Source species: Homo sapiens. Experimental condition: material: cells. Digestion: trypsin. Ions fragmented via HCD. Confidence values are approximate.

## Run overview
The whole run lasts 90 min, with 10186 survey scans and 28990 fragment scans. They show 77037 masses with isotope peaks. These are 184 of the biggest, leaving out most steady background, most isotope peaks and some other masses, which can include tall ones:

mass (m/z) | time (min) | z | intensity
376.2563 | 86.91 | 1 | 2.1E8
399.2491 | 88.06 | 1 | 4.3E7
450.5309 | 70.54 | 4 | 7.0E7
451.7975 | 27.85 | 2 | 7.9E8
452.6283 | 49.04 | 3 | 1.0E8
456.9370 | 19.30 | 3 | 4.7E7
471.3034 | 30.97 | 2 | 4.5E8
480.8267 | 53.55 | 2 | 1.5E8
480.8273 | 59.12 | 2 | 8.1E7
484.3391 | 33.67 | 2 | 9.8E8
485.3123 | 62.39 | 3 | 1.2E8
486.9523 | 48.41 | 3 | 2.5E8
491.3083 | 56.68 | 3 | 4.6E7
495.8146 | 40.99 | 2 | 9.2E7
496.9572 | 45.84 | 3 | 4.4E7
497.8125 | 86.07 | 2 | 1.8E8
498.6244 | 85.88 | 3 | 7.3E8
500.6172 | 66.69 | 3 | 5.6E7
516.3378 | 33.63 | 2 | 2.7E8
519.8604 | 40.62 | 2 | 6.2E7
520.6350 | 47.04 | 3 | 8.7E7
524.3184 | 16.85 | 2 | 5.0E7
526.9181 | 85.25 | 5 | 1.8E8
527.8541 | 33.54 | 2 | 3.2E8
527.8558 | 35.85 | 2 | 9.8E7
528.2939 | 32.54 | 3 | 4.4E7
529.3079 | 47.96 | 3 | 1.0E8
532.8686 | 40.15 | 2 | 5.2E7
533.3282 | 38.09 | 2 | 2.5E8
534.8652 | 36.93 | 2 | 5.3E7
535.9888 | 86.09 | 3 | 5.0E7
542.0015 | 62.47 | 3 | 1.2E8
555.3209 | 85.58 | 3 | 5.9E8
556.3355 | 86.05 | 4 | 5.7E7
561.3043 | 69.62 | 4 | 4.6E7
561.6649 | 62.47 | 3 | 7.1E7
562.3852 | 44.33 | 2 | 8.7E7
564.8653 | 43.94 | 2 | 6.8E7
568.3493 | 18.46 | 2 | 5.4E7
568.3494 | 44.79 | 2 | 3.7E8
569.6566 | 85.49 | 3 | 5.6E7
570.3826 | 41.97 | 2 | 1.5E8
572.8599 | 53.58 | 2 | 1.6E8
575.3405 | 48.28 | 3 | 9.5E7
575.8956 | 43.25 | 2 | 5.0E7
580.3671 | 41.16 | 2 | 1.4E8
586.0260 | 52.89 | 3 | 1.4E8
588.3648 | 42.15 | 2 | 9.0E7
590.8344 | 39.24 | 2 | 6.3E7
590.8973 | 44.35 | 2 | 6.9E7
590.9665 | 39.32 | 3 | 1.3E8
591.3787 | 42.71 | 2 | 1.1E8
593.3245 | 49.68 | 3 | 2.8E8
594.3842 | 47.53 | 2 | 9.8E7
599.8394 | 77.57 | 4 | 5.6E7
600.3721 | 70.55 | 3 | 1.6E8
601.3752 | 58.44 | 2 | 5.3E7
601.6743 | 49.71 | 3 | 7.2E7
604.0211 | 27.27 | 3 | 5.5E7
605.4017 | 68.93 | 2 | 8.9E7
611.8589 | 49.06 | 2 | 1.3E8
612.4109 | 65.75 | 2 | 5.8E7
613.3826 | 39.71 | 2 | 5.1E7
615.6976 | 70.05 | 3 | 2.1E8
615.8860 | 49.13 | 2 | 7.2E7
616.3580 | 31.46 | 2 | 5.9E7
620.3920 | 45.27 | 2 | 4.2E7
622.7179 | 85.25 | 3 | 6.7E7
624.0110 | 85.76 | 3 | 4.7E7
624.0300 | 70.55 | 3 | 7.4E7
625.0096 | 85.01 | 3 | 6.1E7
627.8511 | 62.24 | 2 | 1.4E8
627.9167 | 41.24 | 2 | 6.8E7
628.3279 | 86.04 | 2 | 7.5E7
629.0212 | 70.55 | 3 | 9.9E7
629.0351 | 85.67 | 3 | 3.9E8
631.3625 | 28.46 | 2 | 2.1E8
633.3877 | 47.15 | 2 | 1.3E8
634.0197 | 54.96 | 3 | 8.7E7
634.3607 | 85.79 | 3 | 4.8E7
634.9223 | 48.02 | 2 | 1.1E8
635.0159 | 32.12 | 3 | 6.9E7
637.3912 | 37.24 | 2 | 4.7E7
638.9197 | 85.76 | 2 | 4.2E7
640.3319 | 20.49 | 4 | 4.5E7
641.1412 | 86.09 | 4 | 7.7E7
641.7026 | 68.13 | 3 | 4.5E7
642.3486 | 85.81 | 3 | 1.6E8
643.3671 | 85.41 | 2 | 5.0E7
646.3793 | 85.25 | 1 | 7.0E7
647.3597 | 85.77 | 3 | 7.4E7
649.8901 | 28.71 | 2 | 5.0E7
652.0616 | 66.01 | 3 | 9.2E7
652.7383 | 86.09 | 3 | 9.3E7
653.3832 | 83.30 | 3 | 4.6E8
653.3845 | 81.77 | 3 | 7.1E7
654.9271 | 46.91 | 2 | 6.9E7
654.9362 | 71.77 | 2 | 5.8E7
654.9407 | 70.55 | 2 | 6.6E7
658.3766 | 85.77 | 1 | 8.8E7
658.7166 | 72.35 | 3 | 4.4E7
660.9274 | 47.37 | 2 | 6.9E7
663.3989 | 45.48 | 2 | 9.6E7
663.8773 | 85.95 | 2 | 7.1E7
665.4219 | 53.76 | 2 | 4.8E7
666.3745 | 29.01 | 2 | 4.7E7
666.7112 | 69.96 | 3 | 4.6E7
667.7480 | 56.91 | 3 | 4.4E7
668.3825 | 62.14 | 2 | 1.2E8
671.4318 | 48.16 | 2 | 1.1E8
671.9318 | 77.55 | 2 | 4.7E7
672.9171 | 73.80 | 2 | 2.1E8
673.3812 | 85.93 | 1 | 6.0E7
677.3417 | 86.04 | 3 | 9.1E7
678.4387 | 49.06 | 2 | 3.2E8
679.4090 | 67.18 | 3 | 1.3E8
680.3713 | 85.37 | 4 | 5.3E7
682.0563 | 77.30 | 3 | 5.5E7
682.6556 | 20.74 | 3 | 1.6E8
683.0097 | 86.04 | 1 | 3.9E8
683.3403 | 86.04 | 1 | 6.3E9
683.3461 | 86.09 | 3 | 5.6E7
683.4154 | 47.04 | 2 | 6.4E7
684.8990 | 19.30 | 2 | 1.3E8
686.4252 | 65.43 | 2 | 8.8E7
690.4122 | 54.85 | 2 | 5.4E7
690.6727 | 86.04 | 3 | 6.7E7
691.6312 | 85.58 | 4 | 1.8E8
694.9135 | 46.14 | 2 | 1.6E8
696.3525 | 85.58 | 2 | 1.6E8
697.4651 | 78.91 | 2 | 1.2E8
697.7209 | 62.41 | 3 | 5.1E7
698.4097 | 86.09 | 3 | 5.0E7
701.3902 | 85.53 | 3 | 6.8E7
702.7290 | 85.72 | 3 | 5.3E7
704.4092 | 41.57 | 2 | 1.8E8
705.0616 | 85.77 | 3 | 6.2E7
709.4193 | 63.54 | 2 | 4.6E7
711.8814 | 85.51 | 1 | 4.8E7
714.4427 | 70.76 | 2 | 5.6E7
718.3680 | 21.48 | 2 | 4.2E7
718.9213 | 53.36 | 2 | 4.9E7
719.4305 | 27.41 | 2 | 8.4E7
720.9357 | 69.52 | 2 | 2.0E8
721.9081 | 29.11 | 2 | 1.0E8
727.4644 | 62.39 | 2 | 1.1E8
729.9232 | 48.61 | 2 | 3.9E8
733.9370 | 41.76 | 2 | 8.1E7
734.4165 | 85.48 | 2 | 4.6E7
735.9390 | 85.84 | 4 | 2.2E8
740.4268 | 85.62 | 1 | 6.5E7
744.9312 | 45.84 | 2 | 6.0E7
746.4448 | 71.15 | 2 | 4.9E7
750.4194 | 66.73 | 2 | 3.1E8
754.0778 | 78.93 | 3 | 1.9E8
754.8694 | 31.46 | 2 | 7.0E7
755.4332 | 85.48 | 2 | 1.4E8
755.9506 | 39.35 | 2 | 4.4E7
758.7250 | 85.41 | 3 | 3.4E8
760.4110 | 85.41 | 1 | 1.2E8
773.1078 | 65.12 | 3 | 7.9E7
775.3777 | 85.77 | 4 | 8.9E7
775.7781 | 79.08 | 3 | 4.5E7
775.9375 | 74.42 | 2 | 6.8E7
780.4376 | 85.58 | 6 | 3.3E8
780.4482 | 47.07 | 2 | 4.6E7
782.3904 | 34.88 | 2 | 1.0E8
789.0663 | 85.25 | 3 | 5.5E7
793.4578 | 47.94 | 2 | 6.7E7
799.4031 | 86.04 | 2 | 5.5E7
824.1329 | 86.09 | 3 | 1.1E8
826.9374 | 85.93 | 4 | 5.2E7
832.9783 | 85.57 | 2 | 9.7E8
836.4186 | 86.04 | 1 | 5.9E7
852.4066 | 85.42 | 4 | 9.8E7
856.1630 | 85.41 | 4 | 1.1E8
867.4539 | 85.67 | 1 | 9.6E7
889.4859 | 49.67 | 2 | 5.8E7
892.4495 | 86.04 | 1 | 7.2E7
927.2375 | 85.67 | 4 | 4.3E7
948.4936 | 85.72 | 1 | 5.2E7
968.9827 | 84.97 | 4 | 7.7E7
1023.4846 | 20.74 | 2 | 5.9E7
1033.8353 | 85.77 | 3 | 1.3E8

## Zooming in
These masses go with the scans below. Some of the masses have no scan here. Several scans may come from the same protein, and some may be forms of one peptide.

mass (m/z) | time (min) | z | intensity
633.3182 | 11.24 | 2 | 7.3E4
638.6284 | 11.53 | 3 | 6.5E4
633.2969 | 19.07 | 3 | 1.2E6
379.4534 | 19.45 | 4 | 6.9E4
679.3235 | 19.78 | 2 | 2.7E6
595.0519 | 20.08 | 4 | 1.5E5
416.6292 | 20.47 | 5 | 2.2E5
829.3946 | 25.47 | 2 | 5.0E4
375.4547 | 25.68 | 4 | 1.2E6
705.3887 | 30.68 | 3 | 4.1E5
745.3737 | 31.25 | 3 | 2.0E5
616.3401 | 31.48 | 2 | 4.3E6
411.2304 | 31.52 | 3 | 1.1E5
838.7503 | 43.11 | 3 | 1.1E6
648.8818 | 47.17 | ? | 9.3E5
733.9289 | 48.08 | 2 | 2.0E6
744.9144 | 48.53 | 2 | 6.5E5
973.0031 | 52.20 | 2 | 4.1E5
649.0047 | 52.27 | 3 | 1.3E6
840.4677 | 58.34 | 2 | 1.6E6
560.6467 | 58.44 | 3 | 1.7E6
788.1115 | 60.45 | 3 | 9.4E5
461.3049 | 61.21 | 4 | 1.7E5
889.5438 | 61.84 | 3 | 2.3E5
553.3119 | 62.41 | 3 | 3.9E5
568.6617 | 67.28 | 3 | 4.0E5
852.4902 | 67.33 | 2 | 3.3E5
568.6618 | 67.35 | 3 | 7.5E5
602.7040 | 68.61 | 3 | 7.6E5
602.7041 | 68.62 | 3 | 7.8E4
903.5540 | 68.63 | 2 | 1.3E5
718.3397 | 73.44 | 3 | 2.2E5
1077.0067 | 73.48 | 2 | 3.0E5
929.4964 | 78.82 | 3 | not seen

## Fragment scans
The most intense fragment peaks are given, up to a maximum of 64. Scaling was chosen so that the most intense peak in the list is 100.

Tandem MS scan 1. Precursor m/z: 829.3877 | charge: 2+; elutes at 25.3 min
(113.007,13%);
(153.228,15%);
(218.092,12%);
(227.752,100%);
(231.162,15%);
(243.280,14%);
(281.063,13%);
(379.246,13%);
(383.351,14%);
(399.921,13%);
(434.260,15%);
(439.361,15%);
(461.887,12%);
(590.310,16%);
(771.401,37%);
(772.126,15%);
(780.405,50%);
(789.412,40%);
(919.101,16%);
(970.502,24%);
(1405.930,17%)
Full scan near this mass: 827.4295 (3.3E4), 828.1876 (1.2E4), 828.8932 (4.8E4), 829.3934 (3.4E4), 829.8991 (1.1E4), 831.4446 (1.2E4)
Leading candidate: unidentified

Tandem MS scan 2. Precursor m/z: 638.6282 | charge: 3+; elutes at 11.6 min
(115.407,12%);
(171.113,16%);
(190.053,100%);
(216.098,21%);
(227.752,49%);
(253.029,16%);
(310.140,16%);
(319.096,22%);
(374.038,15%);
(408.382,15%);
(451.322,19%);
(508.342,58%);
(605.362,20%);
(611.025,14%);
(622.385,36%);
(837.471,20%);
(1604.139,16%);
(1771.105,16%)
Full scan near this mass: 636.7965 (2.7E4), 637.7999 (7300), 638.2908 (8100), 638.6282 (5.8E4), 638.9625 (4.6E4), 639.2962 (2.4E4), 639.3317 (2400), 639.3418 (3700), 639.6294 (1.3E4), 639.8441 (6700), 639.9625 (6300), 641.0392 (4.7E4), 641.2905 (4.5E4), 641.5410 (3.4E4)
Leading candidate: [+42.0106]-M[+15.9949]ESQEPTESSQNGK[+304.2071], high
Interpreted peaks: 190.053 is b1, 508.342 is y2, 622.385 is y3, 319.096 is b2, 216.098 is int SQ, 837.471 is y5, 605.362 is y3-NH3, 451.322 is y1

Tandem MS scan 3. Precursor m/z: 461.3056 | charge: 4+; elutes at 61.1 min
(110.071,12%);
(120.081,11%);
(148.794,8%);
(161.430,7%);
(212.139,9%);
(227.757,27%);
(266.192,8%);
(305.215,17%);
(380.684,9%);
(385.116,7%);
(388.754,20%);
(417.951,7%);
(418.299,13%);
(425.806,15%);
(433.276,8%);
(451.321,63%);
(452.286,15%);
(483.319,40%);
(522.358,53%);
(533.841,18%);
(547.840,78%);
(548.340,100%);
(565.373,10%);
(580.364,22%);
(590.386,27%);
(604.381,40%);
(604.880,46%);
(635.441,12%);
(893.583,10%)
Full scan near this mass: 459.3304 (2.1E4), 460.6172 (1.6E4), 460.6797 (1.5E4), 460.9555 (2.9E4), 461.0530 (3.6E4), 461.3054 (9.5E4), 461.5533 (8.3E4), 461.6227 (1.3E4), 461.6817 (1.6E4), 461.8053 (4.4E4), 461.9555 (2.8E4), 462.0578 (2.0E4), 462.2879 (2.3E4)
Leading candidate: [+304.2071]-LK[+304.2071]DELIAK[+304.2071], high
Interpreted peaks: 548.340 is int K[+304.2071]D, 547.840 is b4++, 451.321 is y1, 522.358 is y2, 604.880 is b5++ isotope, 604.381 is b5++, 483.319 is b3++, 305.215 is whole tag, 425.806 is b2++, 418.299 is b1, 635.441 is y3

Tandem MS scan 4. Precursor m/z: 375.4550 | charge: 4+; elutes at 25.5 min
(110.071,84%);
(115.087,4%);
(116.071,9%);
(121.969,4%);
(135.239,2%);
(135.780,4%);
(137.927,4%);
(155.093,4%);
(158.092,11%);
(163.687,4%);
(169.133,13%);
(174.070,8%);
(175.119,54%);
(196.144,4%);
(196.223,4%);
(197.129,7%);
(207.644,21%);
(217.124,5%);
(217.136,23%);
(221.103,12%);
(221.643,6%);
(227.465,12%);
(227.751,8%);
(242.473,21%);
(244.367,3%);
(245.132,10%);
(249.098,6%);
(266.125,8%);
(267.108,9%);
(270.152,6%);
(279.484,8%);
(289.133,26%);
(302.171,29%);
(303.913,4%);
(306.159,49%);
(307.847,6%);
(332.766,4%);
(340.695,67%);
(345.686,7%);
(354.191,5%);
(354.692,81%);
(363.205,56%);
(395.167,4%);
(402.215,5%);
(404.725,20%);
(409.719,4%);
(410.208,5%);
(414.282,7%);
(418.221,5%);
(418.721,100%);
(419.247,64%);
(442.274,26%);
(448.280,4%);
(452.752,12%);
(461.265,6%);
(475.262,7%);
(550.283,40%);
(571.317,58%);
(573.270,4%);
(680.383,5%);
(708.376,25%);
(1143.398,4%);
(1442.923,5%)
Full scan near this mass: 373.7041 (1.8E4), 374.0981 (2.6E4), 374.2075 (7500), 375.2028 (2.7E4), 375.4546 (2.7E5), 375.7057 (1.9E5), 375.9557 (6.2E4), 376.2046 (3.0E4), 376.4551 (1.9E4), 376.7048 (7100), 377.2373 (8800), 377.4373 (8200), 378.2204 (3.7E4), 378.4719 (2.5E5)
Leading candidate: [+304.2071]-HEHQLMLMR, very high
Interpreted peaks: 418.721 is b4++, 110.071 is imm. H, 354.692 is b3++, 419.247 is y3, 571.317 is b2, 175.119 is y1, 306.159 is y2, 550.283 is y4, 442.274 is b1, 289.133 is y2-NH3, 708.376 is b3, 217.136 is int LM-CO, 158.092 is y1-NH3, 245.132 is int LM, 267.108 is int EH, 279.484 is b4+++, 266.125 is int HQ, 345.686 is b3-H2O++, 475.262 is b5++, 414.282 is a1, 249.098 is int EH-H2O, 221.643 is b1++, 680.383 is a3, 402.215 is y3-NH3, 410.208 is b4-NH3++, 409.719 is b4-H2O++, 395.167 is int EHQ

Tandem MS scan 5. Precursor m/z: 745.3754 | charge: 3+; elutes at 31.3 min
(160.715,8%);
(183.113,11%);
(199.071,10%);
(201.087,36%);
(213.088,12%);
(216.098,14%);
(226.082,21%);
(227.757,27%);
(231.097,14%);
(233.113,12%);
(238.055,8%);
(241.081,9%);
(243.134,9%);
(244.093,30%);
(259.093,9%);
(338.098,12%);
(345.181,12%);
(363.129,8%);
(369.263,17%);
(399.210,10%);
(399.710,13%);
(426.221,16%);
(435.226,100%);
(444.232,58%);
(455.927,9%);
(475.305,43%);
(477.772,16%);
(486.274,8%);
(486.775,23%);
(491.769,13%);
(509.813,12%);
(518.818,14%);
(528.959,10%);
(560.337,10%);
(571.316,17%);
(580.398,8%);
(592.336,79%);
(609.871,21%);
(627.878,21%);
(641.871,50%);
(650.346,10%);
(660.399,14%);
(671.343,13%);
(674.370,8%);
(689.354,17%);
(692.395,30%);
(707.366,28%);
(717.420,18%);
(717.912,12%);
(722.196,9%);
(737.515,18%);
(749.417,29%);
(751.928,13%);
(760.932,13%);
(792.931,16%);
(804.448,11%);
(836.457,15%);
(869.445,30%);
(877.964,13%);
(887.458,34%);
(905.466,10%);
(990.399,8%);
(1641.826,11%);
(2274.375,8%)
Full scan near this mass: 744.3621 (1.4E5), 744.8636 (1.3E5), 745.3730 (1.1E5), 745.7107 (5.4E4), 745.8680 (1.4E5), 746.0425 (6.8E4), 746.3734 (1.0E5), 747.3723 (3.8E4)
Leading candidate: [+304.2071]-K[+304.2071]PDSM[+15.9949]VTNSSTENEA, very high
Interpreted peaks: 592.336 is b5++, 641.871 is b6++, 475.305 is b3++, 201.087 is y2-H2O, 692.395 is b7++, 749.417 is b8++, 737.515 is b1, 369.263 is b1++, 792.931 is b9++, 836.457 is b10++, 518.818 is b4++, 877.964 is b11-H2O++, 509.813 is b4-H2O++

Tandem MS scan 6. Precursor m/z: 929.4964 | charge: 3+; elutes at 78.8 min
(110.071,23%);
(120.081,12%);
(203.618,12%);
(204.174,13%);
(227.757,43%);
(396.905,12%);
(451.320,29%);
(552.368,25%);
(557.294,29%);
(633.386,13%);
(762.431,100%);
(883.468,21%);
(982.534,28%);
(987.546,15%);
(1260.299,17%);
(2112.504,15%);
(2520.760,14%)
Leading candidate: [+304.2071]-TVQEPQGSMSIAASLVSEDTK[+304.2071], high
Interpreted peaks: 762.431 is b4, 451.320 is y1, 982.534 is y6, 552.368 is y2, 883.468 is y5, 987.546 is b6, 633.386 is b3

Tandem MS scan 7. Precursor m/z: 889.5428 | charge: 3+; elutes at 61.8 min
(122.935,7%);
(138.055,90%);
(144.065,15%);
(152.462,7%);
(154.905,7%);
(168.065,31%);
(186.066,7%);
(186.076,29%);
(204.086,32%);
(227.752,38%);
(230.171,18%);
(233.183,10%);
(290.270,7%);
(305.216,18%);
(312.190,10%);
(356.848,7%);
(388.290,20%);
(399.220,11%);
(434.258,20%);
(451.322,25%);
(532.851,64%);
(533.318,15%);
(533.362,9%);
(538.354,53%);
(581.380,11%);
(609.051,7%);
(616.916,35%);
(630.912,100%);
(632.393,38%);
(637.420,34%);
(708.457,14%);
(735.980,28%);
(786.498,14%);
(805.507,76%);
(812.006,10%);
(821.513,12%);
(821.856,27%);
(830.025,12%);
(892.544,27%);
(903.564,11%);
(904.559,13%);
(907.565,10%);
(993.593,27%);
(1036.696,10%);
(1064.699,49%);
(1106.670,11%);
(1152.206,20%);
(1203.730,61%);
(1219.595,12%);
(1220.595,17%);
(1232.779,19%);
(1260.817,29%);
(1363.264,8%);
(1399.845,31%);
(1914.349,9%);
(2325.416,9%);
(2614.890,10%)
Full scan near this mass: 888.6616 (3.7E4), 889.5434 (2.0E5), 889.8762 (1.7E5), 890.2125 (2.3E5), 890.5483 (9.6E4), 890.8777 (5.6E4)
Leading candidate: [+304.2071]-EVVK[+304.2071]PVPITSPAVSK[+304.2071], carrying O-linked sugar of composition HexNAc1 (+203.079 Da) at an undetermined site, high
Interpreted peaks: 630.912 is b6++, 138.055 is oxonium HexNAc fragment, 805.507 is y5, 532.851 is b4++, 1203.730 is y9, 538.354 is y2, 1064.699 is b4, 632.393 is b3, 637.420 is y3, 204.086 is oxonium HexNAc, 168.065 is oxonium HexNAc-2H2O, 1399.845 is y11, 1260.817 is b6, 186.076 is oxonium HexNAc-H2O, 735.980 is b8++, 993.593 is y7, 821.856 is Y0+++, 892.544 is y6, 451.322 is y1, 434.258 is b1, 305.216 is whole tag, 144.065 is oxonium HexNAc fragment, 533.318 is b2, 708.457 is y4, 786.498 is b9++, 830.025 is b10++, 821.513 is b10-NH3++, 1106.670 is y8, 581.380 is b5++, 1036.696 is a4, 907.565 is y12-H2O++, 312.190 is int PIT

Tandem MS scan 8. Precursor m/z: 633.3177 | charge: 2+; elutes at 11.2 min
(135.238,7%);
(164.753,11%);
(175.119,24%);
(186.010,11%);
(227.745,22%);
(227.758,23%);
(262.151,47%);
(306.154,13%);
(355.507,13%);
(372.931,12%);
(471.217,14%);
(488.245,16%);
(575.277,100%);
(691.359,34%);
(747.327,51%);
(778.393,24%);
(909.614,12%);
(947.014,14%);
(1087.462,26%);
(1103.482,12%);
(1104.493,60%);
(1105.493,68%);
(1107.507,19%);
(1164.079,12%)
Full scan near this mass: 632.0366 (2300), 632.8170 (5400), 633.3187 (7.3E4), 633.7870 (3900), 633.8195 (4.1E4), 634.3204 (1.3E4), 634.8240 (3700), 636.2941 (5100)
Leading candidate: [+304.2071]-VDGDSPESR, very high
Interpreted peaks: 575.277 is y5, 747.327 is y7, 262.151 is y2, 691.359 is b4, 778.393 is b5, 175.119 is y1, 488.245 is y4, 471.217 is y4-NH3

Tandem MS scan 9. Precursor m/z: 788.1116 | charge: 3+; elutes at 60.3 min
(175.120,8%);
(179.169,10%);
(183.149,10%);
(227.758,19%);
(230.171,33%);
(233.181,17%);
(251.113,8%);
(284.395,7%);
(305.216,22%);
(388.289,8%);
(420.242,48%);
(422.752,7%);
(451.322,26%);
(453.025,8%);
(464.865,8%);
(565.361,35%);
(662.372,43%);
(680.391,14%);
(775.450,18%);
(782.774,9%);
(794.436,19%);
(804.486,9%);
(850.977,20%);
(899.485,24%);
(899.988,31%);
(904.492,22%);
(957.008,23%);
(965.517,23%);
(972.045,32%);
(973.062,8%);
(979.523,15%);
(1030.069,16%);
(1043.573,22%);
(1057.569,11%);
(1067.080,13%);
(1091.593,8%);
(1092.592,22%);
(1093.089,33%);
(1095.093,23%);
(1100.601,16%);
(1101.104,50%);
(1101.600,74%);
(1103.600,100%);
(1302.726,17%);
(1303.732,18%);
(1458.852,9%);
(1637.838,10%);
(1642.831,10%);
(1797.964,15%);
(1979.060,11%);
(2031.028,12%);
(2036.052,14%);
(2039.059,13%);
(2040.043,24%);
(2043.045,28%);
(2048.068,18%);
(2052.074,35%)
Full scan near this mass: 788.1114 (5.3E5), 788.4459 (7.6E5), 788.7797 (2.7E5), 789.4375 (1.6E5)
Leading candidate: [+304.2071]-DLEIERPILGQNDNK[+304.2071], very high
Interpreted peaks: 420.242 is b1, 662.372 is b3, 565.361 is y2, 972.045 is y14++, 899.988 is b13++ isotope, 451.322 is y1, 899.485 is b13++, 305.216 is whole tag, 1092.592 is y7, 904.492 is b5, 1043.573 is b6-NH3, 850.977 is y12++, 794.436 is y4, 1303.732 is y9 isotope, 775.450 is b4, 1302.726 is y9, 1797.964 is b13, 979.523 is y6, 680.391 is y3, 1458.852 is y10

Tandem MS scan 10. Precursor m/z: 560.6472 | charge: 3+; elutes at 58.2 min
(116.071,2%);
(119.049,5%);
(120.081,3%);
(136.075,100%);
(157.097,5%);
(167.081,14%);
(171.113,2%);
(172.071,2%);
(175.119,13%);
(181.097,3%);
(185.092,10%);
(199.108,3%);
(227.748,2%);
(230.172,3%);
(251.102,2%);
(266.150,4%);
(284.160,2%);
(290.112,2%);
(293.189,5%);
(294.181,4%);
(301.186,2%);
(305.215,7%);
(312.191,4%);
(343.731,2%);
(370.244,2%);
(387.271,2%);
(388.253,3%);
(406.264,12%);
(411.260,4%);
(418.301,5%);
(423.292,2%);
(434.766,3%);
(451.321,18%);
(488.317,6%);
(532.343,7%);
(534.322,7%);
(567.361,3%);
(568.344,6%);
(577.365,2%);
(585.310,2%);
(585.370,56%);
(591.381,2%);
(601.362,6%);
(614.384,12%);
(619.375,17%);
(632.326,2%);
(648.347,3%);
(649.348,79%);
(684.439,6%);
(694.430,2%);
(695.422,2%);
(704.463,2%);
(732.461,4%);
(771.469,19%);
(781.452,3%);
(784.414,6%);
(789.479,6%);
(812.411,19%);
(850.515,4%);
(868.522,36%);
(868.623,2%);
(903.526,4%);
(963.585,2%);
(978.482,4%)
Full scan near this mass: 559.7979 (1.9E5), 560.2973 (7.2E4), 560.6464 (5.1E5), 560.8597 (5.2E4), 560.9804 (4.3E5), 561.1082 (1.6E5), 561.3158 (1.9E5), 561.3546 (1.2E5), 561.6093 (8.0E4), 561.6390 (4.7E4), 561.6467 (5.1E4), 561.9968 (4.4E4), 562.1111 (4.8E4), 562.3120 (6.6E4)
Leading candidate: [+304.2071]-TQDYPSVPTLVR, very high
Interpreted peaks: 136.075 is imm. Y, 649.348 is b3, 585.370 is y5, 868.522 is y8, 812.411 is b4, 771.469 is y7, 167.081 is int PS-H2O, 175.119 is y1, 406.264 is b1, 185.092 is int PS, 534.322 is b2, 305.215 is whole tag, 684.439 is y6, 488.317 is y4, 784.414 is a4, 568.344 is y5-NH3, 293.189 is y5++, 157.097 is int PS-CO, 312.191 is int PTL, 294.181 is int PTL-H2O, 850.515 is y8-H2O, 411.260 is int VPTL, 266.150 is int PSV-H2O, 978.482 is b6-H2O, 181.097 is int PT-H2O, 567.361 is y5-H2O, 199.108 is int PT, 434.766 is y8++, 171.113 is int PT-CO, 370.244 is y3-NH3, 632.326 is b3-NH3, 387.271 is y3, 284.160 is int PSV

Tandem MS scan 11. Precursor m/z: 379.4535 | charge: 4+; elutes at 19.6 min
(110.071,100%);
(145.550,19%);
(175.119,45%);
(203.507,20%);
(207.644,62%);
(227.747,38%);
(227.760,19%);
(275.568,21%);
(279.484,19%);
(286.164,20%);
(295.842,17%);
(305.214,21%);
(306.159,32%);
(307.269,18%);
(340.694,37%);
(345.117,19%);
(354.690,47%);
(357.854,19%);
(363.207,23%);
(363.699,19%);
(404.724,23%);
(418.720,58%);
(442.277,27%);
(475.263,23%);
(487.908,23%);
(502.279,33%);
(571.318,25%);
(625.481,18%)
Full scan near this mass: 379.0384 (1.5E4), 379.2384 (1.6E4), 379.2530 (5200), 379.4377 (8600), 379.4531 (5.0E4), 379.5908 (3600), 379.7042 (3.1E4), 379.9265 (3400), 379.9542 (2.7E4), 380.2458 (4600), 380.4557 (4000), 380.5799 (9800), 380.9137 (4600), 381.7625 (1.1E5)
Compared with scan 4, this peptide measures about 15.99 Da heavier. Recurring here: scan 4's b1, b2, b3++, b4++, b4+++, b5++, y1 and y2.
Leading candidate: [+304.2071]-HEHQLM[+15.9949]LMR, high / [+304.2071]-HEHQLMLM[+15.9949]R, very low
Interpreted peaks (top candidate): 110.071 is imm. H, 418.720 is b4++, 354.690 is b3++, 175.119 is y1, 502.279 is y4-CH4SO, 306.159 is y2, 442.277 is b1, 571.318 is b2, 475.263 is b5++, 305.214 is whole tag, 286.164 is b2++, 279.484 is b4+++

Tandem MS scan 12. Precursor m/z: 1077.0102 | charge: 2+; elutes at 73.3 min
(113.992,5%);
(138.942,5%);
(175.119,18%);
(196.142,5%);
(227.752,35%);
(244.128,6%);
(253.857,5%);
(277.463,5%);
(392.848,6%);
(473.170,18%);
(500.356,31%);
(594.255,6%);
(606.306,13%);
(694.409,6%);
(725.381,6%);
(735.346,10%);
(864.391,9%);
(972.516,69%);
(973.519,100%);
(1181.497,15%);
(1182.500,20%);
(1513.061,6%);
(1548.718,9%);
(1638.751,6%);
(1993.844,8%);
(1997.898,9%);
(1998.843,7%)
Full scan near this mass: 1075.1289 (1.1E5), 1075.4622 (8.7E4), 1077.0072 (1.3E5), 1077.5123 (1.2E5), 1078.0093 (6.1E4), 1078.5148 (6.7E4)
Leading candidate: [+304.2071]-GEDEEMADPMEDVIIR, high
Interpreted peaks: 972.516 is y8, 500.356 is y4, 1182.500 is b8 isotope, 175.119 is y1, 473.170 is int DPME, 1181.497 is b8, 606.306 is b3, 735.346 is b4, 864.391 is b5

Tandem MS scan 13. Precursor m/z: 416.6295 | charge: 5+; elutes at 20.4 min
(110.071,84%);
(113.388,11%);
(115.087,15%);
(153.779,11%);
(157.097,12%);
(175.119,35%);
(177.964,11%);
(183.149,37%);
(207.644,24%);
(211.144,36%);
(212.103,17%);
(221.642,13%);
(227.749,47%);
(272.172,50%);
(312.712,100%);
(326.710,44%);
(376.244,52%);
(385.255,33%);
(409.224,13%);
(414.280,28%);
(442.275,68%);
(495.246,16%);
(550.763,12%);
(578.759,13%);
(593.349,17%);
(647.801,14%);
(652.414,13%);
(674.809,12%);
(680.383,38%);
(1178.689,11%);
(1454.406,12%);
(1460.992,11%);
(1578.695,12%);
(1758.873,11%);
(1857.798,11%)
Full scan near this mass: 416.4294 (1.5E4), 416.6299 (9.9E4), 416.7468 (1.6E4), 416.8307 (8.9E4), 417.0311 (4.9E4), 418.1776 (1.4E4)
Leading candidate: [+304.2071]-HPLVPNQGDHSAHLPR, very high
Interpreted peaks: 110.071 is imm. H, 442.275 is b1, 376.244 is b4++, 272.172 is y2, 326.710 is b3++, 680.383 is y6, 183.149 is int PL-CO, 211.144 is int PL, 175.119 is y1, 385.255 is y3, 414.280 is a1, 593.349 is y5, 212.103 is int PN, 495.246 is y9++, 652.414 is b3, 409.224 is y7++, 221.642 is b1++, 550.763 is y10-NH3++

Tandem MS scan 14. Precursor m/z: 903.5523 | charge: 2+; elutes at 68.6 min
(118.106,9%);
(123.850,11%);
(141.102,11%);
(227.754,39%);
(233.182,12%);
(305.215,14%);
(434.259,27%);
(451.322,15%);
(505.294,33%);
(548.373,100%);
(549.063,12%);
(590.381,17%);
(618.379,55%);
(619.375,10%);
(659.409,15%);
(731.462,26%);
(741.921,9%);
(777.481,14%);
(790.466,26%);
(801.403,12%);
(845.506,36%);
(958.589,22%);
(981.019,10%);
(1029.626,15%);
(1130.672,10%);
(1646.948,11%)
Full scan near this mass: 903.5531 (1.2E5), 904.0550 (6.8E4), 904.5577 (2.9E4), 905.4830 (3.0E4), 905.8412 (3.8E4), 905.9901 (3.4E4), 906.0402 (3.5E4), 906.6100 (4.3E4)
Leading candidate: [+304.2071]-EAIINLATQPK[+304.2071], very high
Interpreted peaks: 548.373 is y2, 618.379 is b3, 845.506 is b5, 505.294 is b2, 434.259 is b1, 731.462 is b4, 958.589 is b6, 590.381 is a3, 659.409 is y3-NH3, 451.322 is y1, 1029.626 is b7, 305.215 is whole tag, 777.481 is y4, 1130.672 is b8

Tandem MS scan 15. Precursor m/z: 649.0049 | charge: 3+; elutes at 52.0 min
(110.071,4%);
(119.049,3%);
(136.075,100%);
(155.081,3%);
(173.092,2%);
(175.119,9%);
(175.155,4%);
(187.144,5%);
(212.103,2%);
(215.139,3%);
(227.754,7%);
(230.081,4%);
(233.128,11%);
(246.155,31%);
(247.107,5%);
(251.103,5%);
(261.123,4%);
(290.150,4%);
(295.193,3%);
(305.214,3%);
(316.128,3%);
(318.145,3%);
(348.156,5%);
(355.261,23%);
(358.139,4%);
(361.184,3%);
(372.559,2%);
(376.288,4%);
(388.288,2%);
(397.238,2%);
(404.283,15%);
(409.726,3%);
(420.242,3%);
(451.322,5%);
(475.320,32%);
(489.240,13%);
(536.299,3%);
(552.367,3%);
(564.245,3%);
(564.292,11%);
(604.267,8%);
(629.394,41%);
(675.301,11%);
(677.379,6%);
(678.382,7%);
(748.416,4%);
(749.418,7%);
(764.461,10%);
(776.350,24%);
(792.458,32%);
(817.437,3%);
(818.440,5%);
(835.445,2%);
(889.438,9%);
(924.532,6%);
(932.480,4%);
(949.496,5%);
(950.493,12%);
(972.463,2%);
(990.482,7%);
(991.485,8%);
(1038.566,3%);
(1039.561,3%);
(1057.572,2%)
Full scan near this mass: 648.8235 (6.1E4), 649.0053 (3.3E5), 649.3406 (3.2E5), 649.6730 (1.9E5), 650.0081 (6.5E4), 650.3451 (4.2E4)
Leading candidate: [+304.2071]-VAPGYYTLTADQDAR, very high
Interpreted peaks: 136.075 is imm. Y, 629.394 is b4, 475.320 is b2, 792.458 is b5, 246.155 is y2, 776.350 is y7, 404.283 is b1, 489.240 is y4, 675.301 is y6, 764.461 is a5, 175.119 is y1, 889.438 is y8, 604.267 is y5, 991.485 is y9 isotope, 990.482 is y9, 187.144 is int TL-CO, 376.288 is a1, 318.145 is int PGY, 1039.561 is b7-H2O isotope, 305.214 is whole tag, 155.081 is int PG, 361.184 is y3, 1038.566 is b7-H2O, 215.139 is int TL, 173.092 is int TA, 972.463 is y9-H2O

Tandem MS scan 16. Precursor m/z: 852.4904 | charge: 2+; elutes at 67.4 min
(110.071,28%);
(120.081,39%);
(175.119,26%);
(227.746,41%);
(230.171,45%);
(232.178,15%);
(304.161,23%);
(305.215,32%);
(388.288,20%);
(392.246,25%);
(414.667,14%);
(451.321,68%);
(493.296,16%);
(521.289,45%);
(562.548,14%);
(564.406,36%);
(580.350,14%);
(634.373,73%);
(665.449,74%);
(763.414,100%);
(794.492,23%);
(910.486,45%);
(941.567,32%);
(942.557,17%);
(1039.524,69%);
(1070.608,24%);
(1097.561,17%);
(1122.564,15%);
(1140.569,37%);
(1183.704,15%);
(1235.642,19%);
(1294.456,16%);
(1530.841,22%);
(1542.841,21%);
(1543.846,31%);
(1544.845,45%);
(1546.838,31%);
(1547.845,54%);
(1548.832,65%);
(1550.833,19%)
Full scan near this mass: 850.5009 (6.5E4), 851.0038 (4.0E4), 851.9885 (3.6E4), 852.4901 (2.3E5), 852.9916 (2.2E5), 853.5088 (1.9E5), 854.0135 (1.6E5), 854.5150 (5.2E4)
Leading candidate: [+304.2071]-SELEFETLK[+304.2071], very high
Interpreted peaks: 763.414 is b4, 665.449 is y3, 634.373 is b3, 1039.524 is b6, 451.321 is y1, 910.486 is b5, 521.289 is b2, 120.081 is imm. F, 1140.569 is b7, 564.406 is y2, 305.215 is whole tag, 941.567 is y5, 392.246 is b1, 1070.608 is y6, 794.492 is y4, 1235.642 is b8-H2O, 493.296 is a2, 1183.704 is y7, 1122.564 is b7-H2O

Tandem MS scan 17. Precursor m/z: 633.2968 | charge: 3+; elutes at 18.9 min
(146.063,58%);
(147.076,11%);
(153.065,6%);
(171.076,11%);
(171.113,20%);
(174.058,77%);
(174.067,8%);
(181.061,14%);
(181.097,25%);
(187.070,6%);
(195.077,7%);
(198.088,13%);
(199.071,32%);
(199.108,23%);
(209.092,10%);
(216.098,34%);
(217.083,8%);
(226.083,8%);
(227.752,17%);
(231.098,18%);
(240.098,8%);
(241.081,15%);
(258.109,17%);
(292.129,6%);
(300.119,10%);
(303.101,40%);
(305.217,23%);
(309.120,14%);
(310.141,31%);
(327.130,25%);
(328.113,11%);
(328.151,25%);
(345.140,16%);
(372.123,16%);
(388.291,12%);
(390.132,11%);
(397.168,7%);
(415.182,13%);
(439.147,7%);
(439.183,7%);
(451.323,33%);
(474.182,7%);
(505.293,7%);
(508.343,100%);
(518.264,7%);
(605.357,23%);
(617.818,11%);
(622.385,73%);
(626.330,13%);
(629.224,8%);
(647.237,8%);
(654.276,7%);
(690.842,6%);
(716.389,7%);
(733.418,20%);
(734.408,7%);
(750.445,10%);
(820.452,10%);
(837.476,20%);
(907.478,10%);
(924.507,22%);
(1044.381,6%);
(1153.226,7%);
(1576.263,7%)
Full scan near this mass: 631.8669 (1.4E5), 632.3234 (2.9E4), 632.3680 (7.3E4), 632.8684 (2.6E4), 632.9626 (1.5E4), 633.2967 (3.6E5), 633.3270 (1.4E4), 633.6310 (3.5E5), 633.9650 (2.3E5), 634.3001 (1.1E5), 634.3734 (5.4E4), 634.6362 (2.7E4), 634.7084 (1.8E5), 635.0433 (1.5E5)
Compared with scan 2, this peptide measures about 15.99 Da lighter. Recurring here: that scan's y1, y2, y3 and y5. Moved by the same mass: that scan's b1 to 174.058, b2 to 303.101.
Leading candidate: [+42.0106]-MESQEPTESSQNGK[+304.2071], very high
Interpreted peaks: 508.343 is y2, 174.058 is b1, 622.385 is y3, 146.063 is a1, 303.101 is b2, 216.098 is int SQ, 451.323 is y1, 199.071 is int ES-H2O, 310.141 is int EPT-H2O, 327.130 is int ESQ-H2O, 328.151 is int EPT, 181.097 is int PT-H2O, 605.357 is y3-NH3, 199.108 is int PT, 305.217 is whole tag, 924.507 is y6, 733.418 is y4-NH3, 837.476 is y5, 171.113 is int PT-CO, 231.098 is int TE, 258.109 is int QE, 372.123 is b3-H2O, 345.140 is int ESQ, 198.088 is int SQ-H2O, 626.330 is y9++, 415.182 is int PTES, 617.818 is y9-NH3++, 390.132 is b3, 820.452 is y5-NH3, 750.445 is y4, 907.478 is y6-NH3, 647.237 is b5, 217.083 is int ES, 629.224 is b5-H2O, 240.098 is int QE-H2O, 474.182 is int ESQE, 1044.381 is b9-NH3

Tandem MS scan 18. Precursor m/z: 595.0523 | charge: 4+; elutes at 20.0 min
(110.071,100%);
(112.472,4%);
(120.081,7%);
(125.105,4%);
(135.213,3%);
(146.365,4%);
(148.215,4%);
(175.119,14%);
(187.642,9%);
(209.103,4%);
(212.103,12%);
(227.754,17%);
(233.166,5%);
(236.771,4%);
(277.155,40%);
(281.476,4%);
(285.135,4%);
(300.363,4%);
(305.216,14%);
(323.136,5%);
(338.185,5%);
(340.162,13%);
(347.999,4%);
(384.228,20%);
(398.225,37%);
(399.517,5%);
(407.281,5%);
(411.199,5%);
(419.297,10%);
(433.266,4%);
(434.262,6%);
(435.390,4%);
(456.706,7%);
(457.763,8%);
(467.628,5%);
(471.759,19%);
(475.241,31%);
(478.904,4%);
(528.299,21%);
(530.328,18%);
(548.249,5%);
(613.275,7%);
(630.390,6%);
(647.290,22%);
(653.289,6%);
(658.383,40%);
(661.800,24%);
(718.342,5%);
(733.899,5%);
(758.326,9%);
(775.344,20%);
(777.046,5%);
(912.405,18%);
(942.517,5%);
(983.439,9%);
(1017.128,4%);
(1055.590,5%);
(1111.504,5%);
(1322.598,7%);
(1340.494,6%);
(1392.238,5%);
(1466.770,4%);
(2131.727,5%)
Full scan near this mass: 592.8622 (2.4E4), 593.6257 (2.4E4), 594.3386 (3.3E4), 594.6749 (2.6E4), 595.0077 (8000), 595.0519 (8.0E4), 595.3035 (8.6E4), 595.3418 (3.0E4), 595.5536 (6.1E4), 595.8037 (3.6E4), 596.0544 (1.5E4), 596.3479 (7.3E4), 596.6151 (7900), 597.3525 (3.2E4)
Leading candidate: [+304.2071]-PQQHFLPNQAHQGDHYR, very high
Interpreted peaks: 110.071 is imm. H, 658.383 is b3, 398.225 is b4++, 475.241 is y3, 661.800 is y11++, 647.290 is y5, 528.299 is b6++, 775.344 is y6, 471.759 is b5++, 530.328 is b2, 912.405 is y7, 305.216 is whole tag, 175.119 is y1, 340.162 is int PNQ, 212.103 is int PN, 758.326 is y6-NH3, 983.439 is y8, 1322.598 is y11, 456.706 is y7++, 120.081 is imm. F, 613.275 is y10++, 653.289 is y11-NH3++, 630.390 is a3, 718.342 is y12++, 1111.504 is y9, 1055.590 is b6, 411.199 is int PNQA, 338.185 is y2, 942.517 is b5, 209.103 is int AH, 285.135 is int HF

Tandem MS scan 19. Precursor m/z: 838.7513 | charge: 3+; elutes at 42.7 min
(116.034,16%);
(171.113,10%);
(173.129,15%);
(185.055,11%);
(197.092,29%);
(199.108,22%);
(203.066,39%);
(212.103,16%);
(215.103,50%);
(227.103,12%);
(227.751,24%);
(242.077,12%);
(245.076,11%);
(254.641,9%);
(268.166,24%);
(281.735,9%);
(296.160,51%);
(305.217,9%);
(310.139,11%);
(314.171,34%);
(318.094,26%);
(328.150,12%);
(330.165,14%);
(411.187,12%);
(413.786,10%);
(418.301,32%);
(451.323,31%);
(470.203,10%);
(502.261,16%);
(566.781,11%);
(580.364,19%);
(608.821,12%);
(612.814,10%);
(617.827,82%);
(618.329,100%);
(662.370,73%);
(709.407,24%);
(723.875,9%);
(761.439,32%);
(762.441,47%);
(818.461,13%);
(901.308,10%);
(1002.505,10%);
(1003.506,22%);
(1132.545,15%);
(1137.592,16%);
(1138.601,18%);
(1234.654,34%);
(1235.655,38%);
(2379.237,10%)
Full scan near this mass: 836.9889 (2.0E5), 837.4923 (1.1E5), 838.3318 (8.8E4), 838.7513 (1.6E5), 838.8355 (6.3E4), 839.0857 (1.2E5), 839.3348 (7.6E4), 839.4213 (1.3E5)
Leading candidate: [+42.0106]-ATVEPETTPTPNPPTTEEEK[+304.2071], high
Interpreted peaks: 618.329 is y8++ isotope, 617.827 is y8++, 296.160 is b3-H2O, 215.103 is b2, 1235.655 is y8 isotope, 314.171 is b3, 1234.654 is y8, 451.323 is y1, 197.092 is b2-H2O, 709.407 is y3, 580.364 is y2, 1138.601 is y7 isotope, 1137.592 is y7, 330.165 is int TVE, 608.821 is y8-H2O++, 328.150 is int PET, 310.139 is int PET-H2O, 305.217 is whole tag

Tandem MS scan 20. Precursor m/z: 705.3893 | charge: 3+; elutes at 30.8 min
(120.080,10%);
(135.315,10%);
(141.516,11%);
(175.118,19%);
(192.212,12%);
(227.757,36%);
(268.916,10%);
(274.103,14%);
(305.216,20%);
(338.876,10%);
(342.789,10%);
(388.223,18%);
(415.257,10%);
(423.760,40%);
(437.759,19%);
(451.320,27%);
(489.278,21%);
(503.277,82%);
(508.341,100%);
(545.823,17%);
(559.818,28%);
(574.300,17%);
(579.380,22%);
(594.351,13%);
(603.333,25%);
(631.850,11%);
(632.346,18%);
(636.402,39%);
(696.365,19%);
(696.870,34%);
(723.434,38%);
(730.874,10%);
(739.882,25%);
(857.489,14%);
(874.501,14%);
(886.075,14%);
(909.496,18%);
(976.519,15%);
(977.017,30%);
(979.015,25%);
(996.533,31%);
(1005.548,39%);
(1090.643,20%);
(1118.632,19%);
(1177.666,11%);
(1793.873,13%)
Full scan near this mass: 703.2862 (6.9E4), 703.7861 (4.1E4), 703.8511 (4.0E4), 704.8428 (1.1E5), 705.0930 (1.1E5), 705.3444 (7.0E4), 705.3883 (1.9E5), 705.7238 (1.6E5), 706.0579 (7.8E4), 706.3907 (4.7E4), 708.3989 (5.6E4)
Leading candidate: [+304.2071]-RDQAVMISGESGAGK[+304.2071], very high
Interpreted peaks: 508.341 is y2, 503.277 is b6++, 1005.548 is b6, 636.402 is y4, 723.434 is y5, 696.870 is y12-H2O++, 996.533 is y8, 559.818 is b7++, 451.320 is y1, 739.882 is b11++, 603.333 is b8++, 579.380 is y3, 1090.643 is a7, 305.216 is whole tag, 696.365 is b10++, 1118.632 is b7, 437.759 is b5++, 388.223 is b4++, 909.496 is y7, 857.489 is b5-NH3, 874.501 is b5, 274.103 is int SGE, 631.850 is b9++, 730.874 is b11-H2O++

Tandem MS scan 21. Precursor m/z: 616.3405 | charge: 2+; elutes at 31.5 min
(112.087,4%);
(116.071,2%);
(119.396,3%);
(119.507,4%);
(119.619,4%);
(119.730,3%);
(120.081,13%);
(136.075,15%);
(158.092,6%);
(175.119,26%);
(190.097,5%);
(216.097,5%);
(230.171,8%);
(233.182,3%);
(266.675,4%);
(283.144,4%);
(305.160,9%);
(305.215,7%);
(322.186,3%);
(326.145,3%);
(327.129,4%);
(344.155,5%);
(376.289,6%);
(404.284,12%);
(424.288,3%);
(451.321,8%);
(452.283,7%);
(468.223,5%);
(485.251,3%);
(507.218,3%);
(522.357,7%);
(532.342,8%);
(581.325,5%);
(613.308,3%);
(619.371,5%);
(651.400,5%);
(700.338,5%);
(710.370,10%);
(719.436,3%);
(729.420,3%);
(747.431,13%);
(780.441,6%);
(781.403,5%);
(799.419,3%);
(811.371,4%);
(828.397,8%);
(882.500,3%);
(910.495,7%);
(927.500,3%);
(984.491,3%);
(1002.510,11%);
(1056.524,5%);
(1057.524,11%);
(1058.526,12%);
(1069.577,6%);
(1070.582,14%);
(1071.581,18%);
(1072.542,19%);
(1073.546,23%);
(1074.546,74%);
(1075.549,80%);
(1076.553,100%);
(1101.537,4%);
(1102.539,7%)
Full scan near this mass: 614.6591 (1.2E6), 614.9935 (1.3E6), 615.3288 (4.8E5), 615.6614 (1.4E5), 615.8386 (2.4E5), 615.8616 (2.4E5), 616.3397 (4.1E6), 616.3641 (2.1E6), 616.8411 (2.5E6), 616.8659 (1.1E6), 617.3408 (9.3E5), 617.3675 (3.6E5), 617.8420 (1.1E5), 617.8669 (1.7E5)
Leading candidate: [+304.2071]-VQSQYFR, very high
Interpreted peaks: 175.119 is y1, 136.075 is imm. Y, 747.431 is b4, 120.081 is imm. F, 404.284 is b1, 305.160 is y2-NH3, 532.342 is b2, 828.397 is y6, 305.215 is whole tag, 910.495 is b5, 158.092 is y1-NH3, 376.289 is a1, 619.371 is b3, 700.338 is y5, 468.223 is y3-NH3, 344.155 is int QSQ, 811.371 is y6-NH3, 112.087 is imm. R-NH3, 719.436 is a4, 507.218 is int QSQY, 485.251 is y3, 729.420 is b4-H2O, 326.145 is int QSQ-H2O, 613.308 is y4, 322.186 is y2, 882.500 is a5

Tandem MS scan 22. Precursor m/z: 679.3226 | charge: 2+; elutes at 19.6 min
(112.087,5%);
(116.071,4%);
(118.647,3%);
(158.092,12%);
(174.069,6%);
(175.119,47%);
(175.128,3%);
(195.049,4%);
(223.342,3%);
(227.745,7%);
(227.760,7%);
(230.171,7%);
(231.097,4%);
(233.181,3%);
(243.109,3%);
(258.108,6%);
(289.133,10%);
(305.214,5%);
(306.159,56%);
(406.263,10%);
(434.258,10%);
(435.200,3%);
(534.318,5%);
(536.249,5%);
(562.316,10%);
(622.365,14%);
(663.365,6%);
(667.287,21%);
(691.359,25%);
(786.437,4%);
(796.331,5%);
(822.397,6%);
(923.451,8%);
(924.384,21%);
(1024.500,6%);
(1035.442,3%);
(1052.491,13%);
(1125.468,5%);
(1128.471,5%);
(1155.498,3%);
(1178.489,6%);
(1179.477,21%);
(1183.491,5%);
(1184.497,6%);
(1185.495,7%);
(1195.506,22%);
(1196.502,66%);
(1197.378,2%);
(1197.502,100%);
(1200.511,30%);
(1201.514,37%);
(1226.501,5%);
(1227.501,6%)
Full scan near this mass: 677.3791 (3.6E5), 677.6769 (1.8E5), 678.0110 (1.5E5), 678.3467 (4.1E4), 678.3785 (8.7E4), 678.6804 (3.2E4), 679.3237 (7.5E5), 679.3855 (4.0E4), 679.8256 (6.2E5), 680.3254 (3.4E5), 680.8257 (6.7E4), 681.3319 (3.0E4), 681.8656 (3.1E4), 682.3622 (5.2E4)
Leading candidate: [+304.2071]-EQEMTEMR, very high
Interpreted peaks: 306.159 is y2, 175.119 is y1, 691.359 is b3, 924.384 is y7, 667.287 is y5, 1052.491 is b6, 158.092 is y1-NH3, 289.133 is y2-NH3, 406.263 is a1, 434.258 is b1, 562.316 is b2, 923.451 is b5, 663.365 is a3, 822.397 is b4, 1024.500 is a6, 536.249 is y4, 796.331 is y6, 112.087 is imm. R-NH3, 305.214 is whole tag, 534.318 is a2, 435.200 is y3

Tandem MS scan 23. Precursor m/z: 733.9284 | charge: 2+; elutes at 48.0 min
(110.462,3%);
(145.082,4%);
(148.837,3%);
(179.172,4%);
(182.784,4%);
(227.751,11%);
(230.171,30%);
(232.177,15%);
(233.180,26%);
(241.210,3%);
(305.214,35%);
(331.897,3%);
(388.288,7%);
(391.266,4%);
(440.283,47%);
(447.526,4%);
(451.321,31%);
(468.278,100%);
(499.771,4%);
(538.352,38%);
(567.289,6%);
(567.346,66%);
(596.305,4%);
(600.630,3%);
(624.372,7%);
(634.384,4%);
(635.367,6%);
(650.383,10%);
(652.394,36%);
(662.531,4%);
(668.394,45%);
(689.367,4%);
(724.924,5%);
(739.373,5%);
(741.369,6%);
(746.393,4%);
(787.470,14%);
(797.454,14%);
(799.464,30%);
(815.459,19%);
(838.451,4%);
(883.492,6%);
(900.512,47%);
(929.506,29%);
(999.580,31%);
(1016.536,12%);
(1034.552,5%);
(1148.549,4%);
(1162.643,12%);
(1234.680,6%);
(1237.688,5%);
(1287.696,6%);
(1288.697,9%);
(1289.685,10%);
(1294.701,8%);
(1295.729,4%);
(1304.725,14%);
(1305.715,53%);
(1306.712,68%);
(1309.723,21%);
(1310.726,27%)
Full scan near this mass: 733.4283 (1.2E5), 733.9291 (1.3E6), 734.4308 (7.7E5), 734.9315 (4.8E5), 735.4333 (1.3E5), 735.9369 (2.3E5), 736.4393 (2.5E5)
Leading candidate: [+304.2071]-YVTFNSK[+304.2071], very high
Interpreted peaks: 468.278 is b1, 567.346 is b2, 440.283 is a1, 900.512 is y5, 668.394 is b3, 538.352 is y2, 652.394 is y3, 305.214 is whole tag, 999.580 is y6, 451.321 is y1, 799.464 is y4, 929.506 is b5, 815.459 is b4, 787.470 is a4, 797.454 is b4-H2O, 1016.536 is b6, 650.383 is b3-H2O, 635.367 is y3-NH3, 883.492 is y5-NH3, 724.924 is prec-H2O++, 634.384 is y3-H2O

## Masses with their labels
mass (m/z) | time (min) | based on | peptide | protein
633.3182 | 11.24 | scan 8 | [+304.2071]-VDGDSPESR | ITGB4
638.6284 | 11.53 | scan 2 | [+42.0106]-M[+15.9949]ESQEPTESSQNGK[+304.2071] | NUDT5
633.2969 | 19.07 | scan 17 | [+42.0106]-MESQEPTESSQNGK[+304.2071] | NUDT5
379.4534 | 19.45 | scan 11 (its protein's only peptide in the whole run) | [+304.2071]-HEHQLM[+15.9949]LMR (site uncertain) | PSPC1 (rests on one peptide)
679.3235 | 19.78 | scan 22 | [+304.2071]-EQEMTEMR | LMNB2
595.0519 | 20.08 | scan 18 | [+304.2071]-PQQHFLPNQAHQGDHYR | AMOT
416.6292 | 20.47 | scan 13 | [+304.2071]-HPLVPNQGDHSAHLPR | AMOT
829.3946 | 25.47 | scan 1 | not assigned | -
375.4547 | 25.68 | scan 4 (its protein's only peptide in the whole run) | [+304.2071]-HEHQLMLMR | PSPC1 (rests on one peptide)
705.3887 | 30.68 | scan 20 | [+304.2071]-RDQAVMISGESGAGK[+304.2071] | MYO1C
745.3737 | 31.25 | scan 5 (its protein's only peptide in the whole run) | [+304.2071]-K[+304.2071]PDSM[+15.9949]VTNSSTENEA | DYNC1LI2 (rests on one peptide)
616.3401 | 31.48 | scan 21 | [+304.2071]-VQSQYFR | AMOT
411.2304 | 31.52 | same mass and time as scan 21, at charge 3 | [+304.2071]-VQSQYFR | AMOT
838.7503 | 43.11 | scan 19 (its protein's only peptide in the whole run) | [+42.0106]-ATVEPETTPTPNPPTTEEEK[+304.2071] | EIF4E (rests on one peptide)
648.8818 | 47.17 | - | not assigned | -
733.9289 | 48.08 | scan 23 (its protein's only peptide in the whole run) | [+304.2071]-YVTFNSK[+304.2071] | SLC38A1 (rests on one peptide)
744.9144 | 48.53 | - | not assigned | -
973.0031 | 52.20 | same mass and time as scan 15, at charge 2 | [+304.2071]-VAPGYYTLTADQDAR | ITGB4
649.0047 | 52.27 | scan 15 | [+304.2071]-VAPGYYTLTADQDAR | ITGB4
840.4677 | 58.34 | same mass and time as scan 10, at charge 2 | [+304.2071]-TQDYPSVPTLVR | ITGB4
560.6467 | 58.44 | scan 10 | [+304.2071]-TQDYPSVPTLVR | ITGB4
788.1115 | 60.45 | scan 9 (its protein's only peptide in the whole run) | [+304.2071]-DLEIERPILGQNDNK[+304.2071] | NDRG3 (rests on one peptide)
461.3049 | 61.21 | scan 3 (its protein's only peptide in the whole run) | [+304.2071]-LK[+304.2071]DELIAK[+304.2071] | METTL14 (rests on one peptide)
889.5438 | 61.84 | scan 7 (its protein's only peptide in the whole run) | [+304.2071]-EVVK[+304.2071]PVPITSPAVSK[+304.2071] with O-linked sugar of composition HexNAc1 (+203.079 Da) (unlocalised) | PDLIM5 (rests on one peptide)
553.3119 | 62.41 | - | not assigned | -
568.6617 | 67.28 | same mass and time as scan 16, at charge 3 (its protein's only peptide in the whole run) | [+304.2071]-SELEFETLK[+304.2071] | WDR44 (rests on one peptide)
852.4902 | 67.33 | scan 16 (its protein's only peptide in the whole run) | [+304.2071]-SELEFETLK[+304.2071] | WDR44 (rests on one peptide)
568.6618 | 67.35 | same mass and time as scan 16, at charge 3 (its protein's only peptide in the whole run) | [+304.2071]-SELEFETLK[+304.2071] | WDR44 (rests on one peptide)
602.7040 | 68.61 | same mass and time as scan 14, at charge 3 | [+304.2071]-EAIINLATQPK[+304.2071] | ITGB4
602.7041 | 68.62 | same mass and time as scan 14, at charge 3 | [+304.2071]-EAIINLATQPK[+304.2071] | ITGB4
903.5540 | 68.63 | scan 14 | [+304.2071]-EAIINLATQPK[+304.2071] | ITGB4
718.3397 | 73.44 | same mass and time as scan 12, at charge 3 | [+304.2071]-GEDEEMADPMEDVIIR | RRP12
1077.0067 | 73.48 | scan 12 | [+304.2071]-GEDEEMADPMEDVIIR | RRP12
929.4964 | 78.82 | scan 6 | [+304.2071]-TVQEPQGSMSIAASLVSEDTK[+304.2071] | RELCH

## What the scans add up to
- Scans 8, 10, 14 and 15: 4 peptides of Integrin beta-4 (ITGB4, P16144). These scans cover residues 301-312, 916-930, 1311-1321 and 1692-1700 of its 1822 residues.
- Scans 13, 18 and 21: 3 peptides of Angiomotin (AMOT, Q4VCS5). These scans cover residues 114-120 and 336-368 of its 1084 residues.